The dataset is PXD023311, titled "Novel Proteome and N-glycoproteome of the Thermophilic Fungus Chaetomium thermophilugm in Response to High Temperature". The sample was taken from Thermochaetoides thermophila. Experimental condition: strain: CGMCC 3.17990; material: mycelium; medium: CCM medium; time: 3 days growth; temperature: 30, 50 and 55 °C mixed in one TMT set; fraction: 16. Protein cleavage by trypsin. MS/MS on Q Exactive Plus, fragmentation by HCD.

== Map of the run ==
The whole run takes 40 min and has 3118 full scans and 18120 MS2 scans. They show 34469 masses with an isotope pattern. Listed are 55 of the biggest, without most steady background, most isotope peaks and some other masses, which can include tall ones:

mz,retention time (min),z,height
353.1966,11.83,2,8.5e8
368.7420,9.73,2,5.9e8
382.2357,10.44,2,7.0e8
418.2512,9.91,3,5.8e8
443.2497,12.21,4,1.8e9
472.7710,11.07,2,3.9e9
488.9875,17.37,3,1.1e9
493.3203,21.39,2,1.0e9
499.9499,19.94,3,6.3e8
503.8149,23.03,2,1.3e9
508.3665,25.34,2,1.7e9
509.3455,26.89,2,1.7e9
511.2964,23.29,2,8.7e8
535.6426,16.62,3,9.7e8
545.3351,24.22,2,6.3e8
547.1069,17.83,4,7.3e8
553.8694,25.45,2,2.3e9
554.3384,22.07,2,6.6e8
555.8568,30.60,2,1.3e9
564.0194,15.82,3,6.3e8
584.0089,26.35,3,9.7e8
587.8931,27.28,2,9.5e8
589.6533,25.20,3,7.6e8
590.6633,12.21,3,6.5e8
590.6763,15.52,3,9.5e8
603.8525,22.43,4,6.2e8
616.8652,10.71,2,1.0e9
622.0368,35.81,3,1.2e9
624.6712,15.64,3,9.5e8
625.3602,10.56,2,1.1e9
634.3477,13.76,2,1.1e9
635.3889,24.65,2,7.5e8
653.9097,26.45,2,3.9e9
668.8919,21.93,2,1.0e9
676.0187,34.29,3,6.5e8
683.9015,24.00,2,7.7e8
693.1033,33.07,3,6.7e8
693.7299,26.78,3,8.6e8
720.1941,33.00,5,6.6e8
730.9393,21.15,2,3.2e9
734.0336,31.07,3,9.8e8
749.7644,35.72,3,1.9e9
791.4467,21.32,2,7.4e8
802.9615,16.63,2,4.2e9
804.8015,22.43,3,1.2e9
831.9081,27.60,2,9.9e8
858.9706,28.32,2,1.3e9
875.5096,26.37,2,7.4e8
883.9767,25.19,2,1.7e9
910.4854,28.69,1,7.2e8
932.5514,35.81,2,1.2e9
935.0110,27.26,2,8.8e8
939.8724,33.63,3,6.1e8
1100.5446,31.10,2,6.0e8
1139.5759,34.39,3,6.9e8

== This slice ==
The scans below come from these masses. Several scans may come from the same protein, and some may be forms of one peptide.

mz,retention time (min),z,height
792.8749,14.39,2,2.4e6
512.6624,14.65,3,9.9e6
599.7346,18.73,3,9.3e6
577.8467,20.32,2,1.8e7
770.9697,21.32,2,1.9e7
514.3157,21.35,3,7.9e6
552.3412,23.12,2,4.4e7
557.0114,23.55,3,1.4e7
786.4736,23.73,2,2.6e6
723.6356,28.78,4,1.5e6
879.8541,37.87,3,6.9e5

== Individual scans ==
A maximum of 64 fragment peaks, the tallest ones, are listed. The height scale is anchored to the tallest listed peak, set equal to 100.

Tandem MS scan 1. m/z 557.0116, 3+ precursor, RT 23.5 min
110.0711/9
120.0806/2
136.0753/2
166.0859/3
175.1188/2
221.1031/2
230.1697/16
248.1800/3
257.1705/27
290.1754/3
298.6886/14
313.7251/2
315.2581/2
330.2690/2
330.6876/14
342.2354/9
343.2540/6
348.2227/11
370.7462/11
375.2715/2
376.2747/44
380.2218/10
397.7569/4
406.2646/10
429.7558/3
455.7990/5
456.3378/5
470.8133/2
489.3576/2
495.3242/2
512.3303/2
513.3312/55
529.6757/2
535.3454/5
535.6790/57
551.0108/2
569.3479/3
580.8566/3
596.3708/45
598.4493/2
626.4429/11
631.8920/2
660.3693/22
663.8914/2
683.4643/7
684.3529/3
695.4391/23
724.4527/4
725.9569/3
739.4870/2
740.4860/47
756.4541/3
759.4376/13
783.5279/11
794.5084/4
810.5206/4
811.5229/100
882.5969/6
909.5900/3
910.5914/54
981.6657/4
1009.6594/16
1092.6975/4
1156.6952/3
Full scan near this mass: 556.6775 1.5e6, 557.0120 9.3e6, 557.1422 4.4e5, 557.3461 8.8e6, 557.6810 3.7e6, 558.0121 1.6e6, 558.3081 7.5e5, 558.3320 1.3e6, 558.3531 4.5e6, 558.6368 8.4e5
Proposed sequence: [TMT6plex]-LLGLGGAVVM[Oxidation]HK[TMT6plex] (prob. 99%)
Protein: DUF2433 domain-containing protein (CTHT_0043510, G0S8V0, Chaetomium thermophilum)
Fragment assignments: 110.0711 Imm-H; 230.1697 intact tag; 257.1705 y2 2+; 298.6886 y3-CH4SO 2+; 315.2581 a1; 330.6876 y3 2+; 343.2540 b1; 348.2227 y4-CH4SO 2+; 376.2747 y1; 380.2218 y4 2+; 397.7569 y5-CH4SO 2+; 429.7558 y5 2+; 456.3378 b2; 495.3242 y2-H2O; 513.3312 y2; 535.6790 precursor-CH4SO 3+; 551.0108 precursor-H2O 3+; 596.3708 y3-CH4SO; 598.4493 a4; 626.4429 b4; 631.8920 y11-CH4SO 2+; 660.3693 y3; 663.8914 y11 2+; 683.4643 b5; 695.4391 y4-CH4SO; 740.4860 b6; 759.4376 y4; 783.5279 a7; 794.5084 y5-CH4SO; 811.5229 b7; 882.5969 a8; 910.5914 b8; 981.6657 a9; 1009.6594 b9; 1092.6975 b10-CH4SO; 1156.6952 b10

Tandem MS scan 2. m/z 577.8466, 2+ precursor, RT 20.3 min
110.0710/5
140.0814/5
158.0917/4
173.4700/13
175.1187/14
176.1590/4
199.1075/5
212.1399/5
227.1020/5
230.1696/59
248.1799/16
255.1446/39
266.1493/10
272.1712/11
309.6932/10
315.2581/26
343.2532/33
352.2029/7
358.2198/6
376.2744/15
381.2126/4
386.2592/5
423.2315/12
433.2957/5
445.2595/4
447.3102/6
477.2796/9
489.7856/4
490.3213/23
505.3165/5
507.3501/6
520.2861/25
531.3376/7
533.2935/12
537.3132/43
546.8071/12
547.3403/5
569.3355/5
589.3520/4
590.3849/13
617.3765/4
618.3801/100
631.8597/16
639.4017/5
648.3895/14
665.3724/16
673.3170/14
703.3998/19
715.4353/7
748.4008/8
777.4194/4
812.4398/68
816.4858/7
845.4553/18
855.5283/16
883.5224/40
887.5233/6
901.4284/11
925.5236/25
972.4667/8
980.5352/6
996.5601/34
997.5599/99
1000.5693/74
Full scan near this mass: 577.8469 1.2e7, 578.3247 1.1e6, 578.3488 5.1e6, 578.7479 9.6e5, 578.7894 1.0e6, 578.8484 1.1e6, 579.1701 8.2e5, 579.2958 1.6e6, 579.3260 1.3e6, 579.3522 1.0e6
Proposed sequence: [TMT6plex]-IFQPPAPR (prob. 99%)
Protein: DUF2433 domain-containing protein (CTHT_0043510, G0S8V0, Chaetomium thermophilum)
Fragment assignments: 158.0917 y1-NH3; 175.1187 y1; 230.1696 intact tag; 255.1446 y2-NH3; 266.1493 int(PPA); 272.1712 y2; 315.2581 a1; 343.2532 b1; 423.2315 y4-NH3; 490.3213 b2; 520.2861 y5-NH3; 537.3132 y5; 569.3355 precursor-NH3 2+; 590.3849 a3; 618.3801 b3; 665.3724 y6; 715.4353 b4; 812.4398 y7; 855.5283 a6; 883.5224 b6

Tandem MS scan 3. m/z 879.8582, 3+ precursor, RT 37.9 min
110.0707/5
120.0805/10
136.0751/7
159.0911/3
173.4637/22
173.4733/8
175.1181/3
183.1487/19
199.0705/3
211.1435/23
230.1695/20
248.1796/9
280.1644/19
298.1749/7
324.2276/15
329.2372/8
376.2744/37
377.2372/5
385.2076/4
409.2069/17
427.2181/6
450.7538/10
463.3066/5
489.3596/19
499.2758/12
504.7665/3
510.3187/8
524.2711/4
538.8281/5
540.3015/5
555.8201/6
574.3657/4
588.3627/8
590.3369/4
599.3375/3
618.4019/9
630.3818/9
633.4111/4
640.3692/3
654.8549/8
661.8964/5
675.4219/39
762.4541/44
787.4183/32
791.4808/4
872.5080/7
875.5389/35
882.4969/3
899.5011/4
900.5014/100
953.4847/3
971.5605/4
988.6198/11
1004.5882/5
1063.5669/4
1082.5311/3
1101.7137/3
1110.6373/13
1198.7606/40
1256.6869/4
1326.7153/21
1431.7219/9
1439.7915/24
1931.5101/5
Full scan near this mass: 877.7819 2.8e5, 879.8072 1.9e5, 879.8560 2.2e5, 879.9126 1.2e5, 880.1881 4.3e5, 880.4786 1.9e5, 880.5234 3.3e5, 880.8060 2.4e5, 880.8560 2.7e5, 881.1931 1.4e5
Proposed sequence: [TMT6plex]-FPPSELPLSELPLLLSGELK[TMT6plex] (prob. 90%)
Protein: DUF2433 domain-containing protein (CTHT_0043510, G0S8V0, Chaetomium thermophilum)
Fragment assignments: 120.0805 Imm-F; 183.1487 int(LP-CO); 211.1435 int(LP); 230.1695 intact tag; 280.1644 int(PLS-H2O); 298.1749 int(PLS); 324.2276 int(LPL); 376.2744 y1; 377.2372 b1; 427.2181 int(PSEL); 489.3596 y2; 524.2711 int(PPSEL); 540.3015 int(PLSEL); 618.4019 y3; 640.3692 b4-H2O; 675.4219 y4; 762.4541 y5; 787.4183 b5; 872.5080 a6; 875.5389 y6; 882.4969 b6-H2O; 900.5014 b6; 988.6198 y7; 1101.7137 y8; 1110.6373 b8; 1198.7606 y9; 1326.7153 b10; 1439.7915 b11

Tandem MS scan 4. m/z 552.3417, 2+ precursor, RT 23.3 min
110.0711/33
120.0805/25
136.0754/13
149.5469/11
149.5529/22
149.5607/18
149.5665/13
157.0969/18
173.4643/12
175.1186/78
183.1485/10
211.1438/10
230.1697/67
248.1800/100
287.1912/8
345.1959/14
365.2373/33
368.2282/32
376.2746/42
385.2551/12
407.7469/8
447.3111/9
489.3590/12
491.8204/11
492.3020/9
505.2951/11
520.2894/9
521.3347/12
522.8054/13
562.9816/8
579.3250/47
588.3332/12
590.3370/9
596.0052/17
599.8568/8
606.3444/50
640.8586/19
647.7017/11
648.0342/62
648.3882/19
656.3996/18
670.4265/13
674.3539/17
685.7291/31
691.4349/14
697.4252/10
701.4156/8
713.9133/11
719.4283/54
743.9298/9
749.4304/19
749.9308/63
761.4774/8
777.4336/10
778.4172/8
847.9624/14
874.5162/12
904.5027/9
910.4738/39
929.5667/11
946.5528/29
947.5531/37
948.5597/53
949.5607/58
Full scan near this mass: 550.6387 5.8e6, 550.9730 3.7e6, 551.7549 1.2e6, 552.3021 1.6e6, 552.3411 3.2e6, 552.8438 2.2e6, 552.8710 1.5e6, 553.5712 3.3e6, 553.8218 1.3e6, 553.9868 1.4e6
Proposed sequence: [TMT6plex]-GFATIPLR (prob. 99%)
Protein: Fatty acid synthase subunit beta (CTHT_0037750, G0S867, Chaetomium thermophilum)
Fragment assignments: 120.0805 Imm-F; 175.1186 y1; 230.1697 intact tag; 287.1912 b1; 368.2282 y3-NH3; 385.2551 y3; 505.2951 b3; 588.3332 b4-H2O; 606.3444 b4; 670.4265 y6; 691.4349 a5; 701.4156 b5-H2O; 719.4283 b5; 929.5667 b7

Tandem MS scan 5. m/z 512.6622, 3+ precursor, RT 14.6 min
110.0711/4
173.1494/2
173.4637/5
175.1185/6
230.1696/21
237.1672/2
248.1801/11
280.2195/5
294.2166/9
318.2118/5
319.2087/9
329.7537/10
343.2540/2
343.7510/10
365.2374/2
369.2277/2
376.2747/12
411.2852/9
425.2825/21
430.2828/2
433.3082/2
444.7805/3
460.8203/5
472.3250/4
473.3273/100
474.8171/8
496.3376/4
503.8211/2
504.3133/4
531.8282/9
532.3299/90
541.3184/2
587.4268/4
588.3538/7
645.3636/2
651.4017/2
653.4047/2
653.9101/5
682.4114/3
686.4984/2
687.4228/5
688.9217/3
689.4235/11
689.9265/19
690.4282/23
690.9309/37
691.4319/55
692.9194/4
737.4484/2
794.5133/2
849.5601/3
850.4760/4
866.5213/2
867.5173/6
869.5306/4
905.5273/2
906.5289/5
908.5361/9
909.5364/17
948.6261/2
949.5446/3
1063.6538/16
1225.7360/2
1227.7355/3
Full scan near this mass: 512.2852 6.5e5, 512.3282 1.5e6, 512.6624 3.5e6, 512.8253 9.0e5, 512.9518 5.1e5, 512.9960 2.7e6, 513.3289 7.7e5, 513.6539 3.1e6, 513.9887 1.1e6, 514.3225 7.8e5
Proposed sequence: [TMT6plex]-K[TMT6plex]VYVDPK[TMT6plex] (prob. 99%)
Protein: Nudix hydrolase domain-containing protein (CTHT_0004250, G0RZU6, Chaetomium thermophilum)
Fragment assignments: 230.1696 intact tag; 237.1672 y2 2+; 294.2166 b1 2+; 343.7510 b2 2+; 376.2747 y1; 425.2825 b3 2+; 473.3273 y2; 474.8171 b4 2+; 532.3299 b5 2+; 587.4268 b1; 588.3538 y3; 686.4984 b2; 687.4228 y4; 849.5601 b3; 948.6261 b4; 949.5446 y6; 1063.6538 b5

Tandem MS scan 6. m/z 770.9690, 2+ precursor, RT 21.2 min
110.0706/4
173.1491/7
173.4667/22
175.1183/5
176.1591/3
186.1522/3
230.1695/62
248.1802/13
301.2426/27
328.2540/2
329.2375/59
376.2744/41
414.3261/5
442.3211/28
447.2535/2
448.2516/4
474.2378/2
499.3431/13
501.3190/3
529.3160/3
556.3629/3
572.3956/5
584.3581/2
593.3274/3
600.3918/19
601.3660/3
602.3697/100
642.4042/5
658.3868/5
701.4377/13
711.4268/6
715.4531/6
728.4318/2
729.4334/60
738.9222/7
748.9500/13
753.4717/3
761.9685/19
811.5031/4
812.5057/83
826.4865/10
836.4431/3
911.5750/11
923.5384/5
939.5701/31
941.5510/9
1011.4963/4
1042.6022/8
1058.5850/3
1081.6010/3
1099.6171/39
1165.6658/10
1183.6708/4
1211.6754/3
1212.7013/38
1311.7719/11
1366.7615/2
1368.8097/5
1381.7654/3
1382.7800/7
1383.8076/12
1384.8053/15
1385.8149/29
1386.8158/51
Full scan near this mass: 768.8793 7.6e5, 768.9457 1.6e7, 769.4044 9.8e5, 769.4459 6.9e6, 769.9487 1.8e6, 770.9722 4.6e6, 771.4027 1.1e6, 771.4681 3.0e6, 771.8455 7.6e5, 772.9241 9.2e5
Proposed sequence: [TMT6plex]-VIGTEPLPEK[TMT6plex] (prob. 99%)
Protein: Nudix hydrolase domain-containing protein (CTHT_0004250, G0RZU6, Chaetomium thermophilum)
Fragment assignments: 230.1695 intact tag; 301.2426 a1; 329.2375 b1; 376.2744 y1; 414.3261 a2; 442.3211 b2; 499.3431 b3; 572.3956 a4; 584.3581 y3-H2O; 600.3918 b4; 602.3697 y3; 701.4377 a5; 711.4268 b5-H2O; 715.4531 y4; 729.4334 b5; 761.9685 precursor-H2O 2+; 812.5057 y5; 826.4865 b6; 911.5750 a7; 923.5384 y6-H2O; 939.5701 b7; 941.5510 y6; 1042.6022 y7; 1081.6010 y8-H2O; 1099.6171 y8; 1165.6658 b9; 1212.7013 y9

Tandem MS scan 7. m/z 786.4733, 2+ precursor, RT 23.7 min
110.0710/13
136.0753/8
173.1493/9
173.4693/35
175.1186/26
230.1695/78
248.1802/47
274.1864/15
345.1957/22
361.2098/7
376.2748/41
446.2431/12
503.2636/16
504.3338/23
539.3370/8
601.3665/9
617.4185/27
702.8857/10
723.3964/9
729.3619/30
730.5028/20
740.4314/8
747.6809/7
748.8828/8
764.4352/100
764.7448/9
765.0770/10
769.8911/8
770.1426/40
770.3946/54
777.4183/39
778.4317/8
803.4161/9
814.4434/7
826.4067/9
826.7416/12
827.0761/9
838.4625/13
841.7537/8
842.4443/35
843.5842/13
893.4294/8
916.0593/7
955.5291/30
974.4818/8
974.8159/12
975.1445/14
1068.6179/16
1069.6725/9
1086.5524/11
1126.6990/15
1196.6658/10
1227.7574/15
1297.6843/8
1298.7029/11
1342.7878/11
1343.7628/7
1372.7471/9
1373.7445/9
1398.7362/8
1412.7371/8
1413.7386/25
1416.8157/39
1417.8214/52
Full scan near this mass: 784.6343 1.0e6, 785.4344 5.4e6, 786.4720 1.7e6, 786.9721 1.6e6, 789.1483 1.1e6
Proposed sequence: [TMT6plex]-DTGPEIILQK[TMT6plex] (prob. 99%)
Protein: Nudix hydrolase domain-containing protein (CTHT_0004250, G0RZU6, Chaetomium thermophilum)
Fragment assignments: 230.1695 intact tag; 345.1957 b1; 376.2748 y1; 446.2431 b2; 503.2636 b3; 504.3338 y2; 617.4185 y3; 729.3619 b5; 730.5028 y4; 814.4434 a6; 842.4443 b6; 843.5842 y5; 955.5291 b7; 1068.6179 b8; 1069.6725 y7; 1126.6990 y8; 1196.6658 b9; 1227.7574 y9

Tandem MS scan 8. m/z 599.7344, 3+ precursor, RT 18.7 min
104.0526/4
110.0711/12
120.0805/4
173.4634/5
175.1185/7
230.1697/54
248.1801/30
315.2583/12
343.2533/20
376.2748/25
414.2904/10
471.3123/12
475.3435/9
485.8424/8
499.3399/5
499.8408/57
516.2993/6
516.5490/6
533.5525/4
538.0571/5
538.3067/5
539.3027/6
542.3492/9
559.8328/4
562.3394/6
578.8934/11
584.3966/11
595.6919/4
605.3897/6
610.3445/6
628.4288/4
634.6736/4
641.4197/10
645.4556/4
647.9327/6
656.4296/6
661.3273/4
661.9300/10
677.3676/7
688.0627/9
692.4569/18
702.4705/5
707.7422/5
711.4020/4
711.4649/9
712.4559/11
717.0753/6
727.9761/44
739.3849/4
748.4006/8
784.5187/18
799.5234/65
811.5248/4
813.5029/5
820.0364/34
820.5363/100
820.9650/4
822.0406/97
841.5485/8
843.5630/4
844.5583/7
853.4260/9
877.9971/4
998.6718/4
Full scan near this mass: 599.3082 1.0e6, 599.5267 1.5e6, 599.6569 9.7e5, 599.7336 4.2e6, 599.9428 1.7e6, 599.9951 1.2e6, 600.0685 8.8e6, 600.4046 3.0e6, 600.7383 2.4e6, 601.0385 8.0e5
Proposed sequence: [TMT6plex]-IAGAVK[TMT6plex]PGGIVK[TMT6plex] (prob. 99%)
Protein: Uncharacterized protein (CTHT_0063190, G0SEB8, Chaetomium thermophilum)
Fragment assignments: 230.1697 intact tag; 315.2583 a1; 343.2533 b1; 376.2748 y1; 414.2904 b2; 471.3123 b3; 475.3435 y2; 499.8408 b6 2+; 542.3492 b4; 578.8934 y7 2+; 605.3897 b9 2+; 628.4288 y8 2+; 641.4197 b5; 661.9300 b10 2+; 692.4569 y10 2+; 702.4705 y5; 711.4649 b11 2+; 727.9761 y11 2+; 799.5234 y6; 998.6718 b6
Another precursor seems to contribute: [TMT6plex]-QIIQTMNEAGHGIR/3 at m/z 599.66, with 175.1185 y1; 539.3027 y5; 584.3966 b3; 610.3445 y6; 712.4559 b4; 739.3849 y7; 813.5029 b5; 853.4260 y8

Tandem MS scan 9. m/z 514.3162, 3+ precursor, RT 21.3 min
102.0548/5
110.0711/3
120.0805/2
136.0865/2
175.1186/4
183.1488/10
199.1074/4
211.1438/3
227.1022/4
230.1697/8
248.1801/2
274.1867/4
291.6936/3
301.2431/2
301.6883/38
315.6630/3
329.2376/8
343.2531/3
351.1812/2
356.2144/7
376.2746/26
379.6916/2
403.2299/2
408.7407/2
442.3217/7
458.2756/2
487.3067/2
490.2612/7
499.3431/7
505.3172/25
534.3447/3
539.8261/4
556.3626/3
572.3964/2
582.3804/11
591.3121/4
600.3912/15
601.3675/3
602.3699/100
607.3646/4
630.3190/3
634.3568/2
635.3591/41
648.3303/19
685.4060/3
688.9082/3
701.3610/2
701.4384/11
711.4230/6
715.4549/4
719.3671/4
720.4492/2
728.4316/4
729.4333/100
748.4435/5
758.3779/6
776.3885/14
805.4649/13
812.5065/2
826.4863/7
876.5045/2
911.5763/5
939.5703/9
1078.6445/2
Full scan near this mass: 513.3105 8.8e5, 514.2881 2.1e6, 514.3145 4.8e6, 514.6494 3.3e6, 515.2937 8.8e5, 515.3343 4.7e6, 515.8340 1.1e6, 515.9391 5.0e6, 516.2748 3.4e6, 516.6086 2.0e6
The same neutral mass as scan 6, in a different charge state and at about the same time. Shared peaks include that scan's b4, b5, b6, b7, y1, y3, y4 and y5.
Proposed sequence: [TMT6plex]-VIGTEPLPEK[TMT6plex] (prob. 99%)
Protein: Nudix hydrolase domain-containing protein (CTHT_0004250, G0RZU6, Chaetomium thermophilum)
Fragment assignments: 102.0548 Imm-E; 183.1488 int(PL-CO); 199.1074 int(EP-CO); 211.1438 int(PL); 227.1022 int(EP); 230.1697 intact tag; 301.2431 a1; 301.6883 y3 2+; 329.2376 b1; 376.2746 y1; 442.3217 b2; 487.3067 y2-H2O; 499.3431 b3; 505.3172 y2; 572.3964 a4; 582.3804 b4-H2O; 600.3912 b4; 602.3699 y3; 701.4384 a5; 711.4230 b5-H2O; 715.4549 y4; 729.4333 b5; 812.5065 y5; 826.4863 b6; 911.5763 a7; 939.5703 b7

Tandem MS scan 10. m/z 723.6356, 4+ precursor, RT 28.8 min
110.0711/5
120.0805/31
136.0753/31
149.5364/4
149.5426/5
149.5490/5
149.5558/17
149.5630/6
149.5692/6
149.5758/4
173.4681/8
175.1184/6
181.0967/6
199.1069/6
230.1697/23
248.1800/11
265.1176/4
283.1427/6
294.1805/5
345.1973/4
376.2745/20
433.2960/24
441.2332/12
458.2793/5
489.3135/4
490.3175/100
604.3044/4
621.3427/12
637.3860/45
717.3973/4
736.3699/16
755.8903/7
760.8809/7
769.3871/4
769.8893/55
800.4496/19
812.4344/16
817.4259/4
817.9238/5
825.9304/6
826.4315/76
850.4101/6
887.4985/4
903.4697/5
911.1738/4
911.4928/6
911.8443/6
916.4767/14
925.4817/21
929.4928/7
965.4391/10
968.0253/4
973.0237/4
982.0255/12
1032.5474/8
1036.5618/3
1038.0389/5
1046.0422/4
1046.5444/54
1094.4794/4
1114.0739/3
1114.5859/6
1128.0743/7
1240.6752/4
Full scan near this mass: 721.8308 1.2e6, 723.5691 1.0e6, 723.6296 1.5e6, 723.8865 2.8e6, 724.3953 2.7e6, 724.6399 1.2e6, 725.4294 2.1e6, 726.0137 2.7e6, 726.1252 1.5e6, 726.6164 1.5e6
Proposed sequence: [TMT6plex]-DLYDNDESK[TMT6plex]IPTIEYFGGK[TMT6plex] (prob. 99%)
Protein: Fatty acid synthase subunit beta (CTHT_0037750, G0S867, Chaetomium thermophilum)
Fragment assignments: 120.0805 Imm-F; 136.0753 Imm-Y; 181.0967 int(PT-H2O); 199.1069 int(PT); 230.1697 intact tag; 345.1973 b1; 376.2745 y1; 433.2960 y2; 441.2332 int(PTIE); 458.2793 b2; 490.3175 y3; 621.3427 b3; 637.3860 y4; 736.3699 b4; 760.8809 b9-H2O 2+; 769.8893 b9 2+; 800.4496 y5; 817.4259 b10-H2O 2+; 817.9238 b10-NH3 2+; 826.4315 b10 2+; 850.4101 b5; 916.4767 b12-H2O 2+; 925.4817 b12 2+; 929.4928 y6; 965.4391 b6; 973.0237 b13-H2O 2+; 982.0255 b13 2+; 1038.0389 b14-NH3 2+; 1046.5444 b14 2+; 1094.4794 b7; 1128.0743 b15 2+; 1240.6752 y9

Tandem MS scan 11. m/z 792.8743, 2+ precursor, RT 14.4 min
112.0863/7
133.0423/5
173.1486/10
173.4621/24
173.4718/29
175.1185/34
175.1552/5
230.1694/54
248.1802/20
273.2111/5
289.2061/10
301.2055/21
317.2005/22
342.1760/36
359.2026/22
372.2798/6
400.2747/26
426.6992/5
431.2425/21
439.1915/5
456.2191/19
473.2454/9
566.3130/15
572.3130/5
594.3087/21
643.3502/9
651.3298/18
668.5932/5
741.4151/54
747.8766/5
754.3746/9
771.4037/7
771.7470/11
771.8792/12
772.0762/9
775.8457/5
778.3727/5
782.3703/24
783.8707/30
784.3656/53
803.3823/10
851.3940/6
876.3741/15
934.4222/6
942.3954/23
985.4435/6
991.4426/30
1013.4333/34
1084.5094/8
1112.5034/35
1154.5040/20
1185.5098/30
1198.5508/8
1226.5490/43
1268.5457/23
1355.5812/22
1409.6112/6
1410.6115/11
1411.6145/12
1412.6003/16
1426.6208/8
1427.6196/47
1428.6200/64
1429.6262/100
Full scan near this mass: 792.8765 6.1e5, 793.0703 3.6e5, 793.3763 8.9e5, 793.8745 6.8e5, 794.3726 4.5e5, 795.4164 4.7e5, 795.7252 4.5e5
Proposed sequence: [TMT6plex]-SNYGMC[Carbamidomethyl]AVNPSR (prob. 99%)
Protein: Fatty acid synthase subunit beta (CTHT_0037750, G0S867, Chaetomium thermophilum)
Fragment assignments: 112.0863 Imm-R-NH3; 133.0423 Imm-C(cam); 175.1185 y1; 230.1694 intact tag; 289.2061 a1; 317.2005 b1; 342.1760 y3-NH3; 359.2026 y3; 431.2425 b2; 456.2191 y4-NH3; 473.2454 y4; 566.3130 a3; 572.3130 y5; 594.3087 b3; 643.3502 y6; 651.3298 b4; 754.3746 a5; 782.3703 b5; 783.8707 precursor-H2O 2+; 784.3656 precursor-NH3 2+; 803.3823 y7; 934.4222 y8; 942.3954 b6; 985.4435 a7; 991.4426 y9; 1013.4333 b7; 1084.5094 a8; 1112.5034 b8; 1154.5040 y10; 1198.5508 a9; 1226.5490 b9; 1268.5457 y11

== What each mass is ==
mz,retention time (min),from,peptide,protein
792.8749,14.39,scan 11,[TMT6plex]-SNYGMC[Carbamidomethyl]AVNPSR,Fatty acid synthase subunit beta (G0S867)
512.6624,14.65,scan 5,[TMT6plex]-K[TMT6plex]VYVDPK[TMT6plex],Nudix hydrolase domain-containing protein (G0RZU6)
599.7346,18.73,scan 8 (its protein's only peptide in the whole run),[TMT6plex]-IAGAVK[TMT6plex]PGGIVK[TMT6plex],Uncharacterized protein (G0SEB8) (rests on one peptide)
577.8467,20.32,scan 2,[TMT6plex]-IFQPPAPR,DUF2433 domain-containing protein (G0S8V0)
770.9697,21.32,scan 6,[TMT6plex]-VIGTEPLPEK[TMT6plex],Nudix hydrolase domain-containing protein (G0RZU6)
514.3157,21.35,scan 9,[TMT6plex]-VIGTEPLPEK[TMT6plex],Nudix hydrolase domain-containing protein (G0RZU6)
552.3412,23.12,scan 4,[TMT6plex]-GFATIPLR,Fatty acid synthase subunit beta (G0S867)
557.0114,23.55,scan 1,[TMT6plex]-LLGLGGAVVM[Oxidation]HK[TMT6plex],DUF2433 domain-containing protein (G0S8V0)
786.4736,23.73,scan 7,[TMT6plex]-DTGPEIILQK[TMT6plex],Nudix hydrolase domain-containing protein (G0RZU6)
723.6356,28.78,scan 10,[TMT6plex]-DLYDNDESK[TMT6plex]IPTIEYFGGK[TMT6plex],Fatty acid synthase subunit beta (G0S867)
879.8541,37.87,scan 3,[TMT6plex]-FPPSELPLSELPLLLSGELK[TMT6plex],DUF2433 domain-containing protein (G0S8V0)

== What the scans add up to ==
- Scans 1, 2 and 3: 3 peptides of DUF2433 domain-containing protein (CTHT_0043510, G0S8V0, Chaetomium thermophilum). These scans cover residues 222-241, 292-303 and 713-720 of its 803 residues.
- Scans 4, 10 and 11: 3 peptides of Fatty acid synthase subunit beta (CTHT_0037750, G0S867, Chaetomium thermophilum). These scans cover residues 1102-1120, 1882-1893 and 1995-2002 of its 2122 residues.
- Scans 5, 6, 7 and 9: 3 peptides of Nudix hydrolase domain-containing protein (CTHT_0004250, G0RZU6, Chaetomium thermophilum). These scans cover residues 8-17, 27-33 and 65-74 of its 126 residues.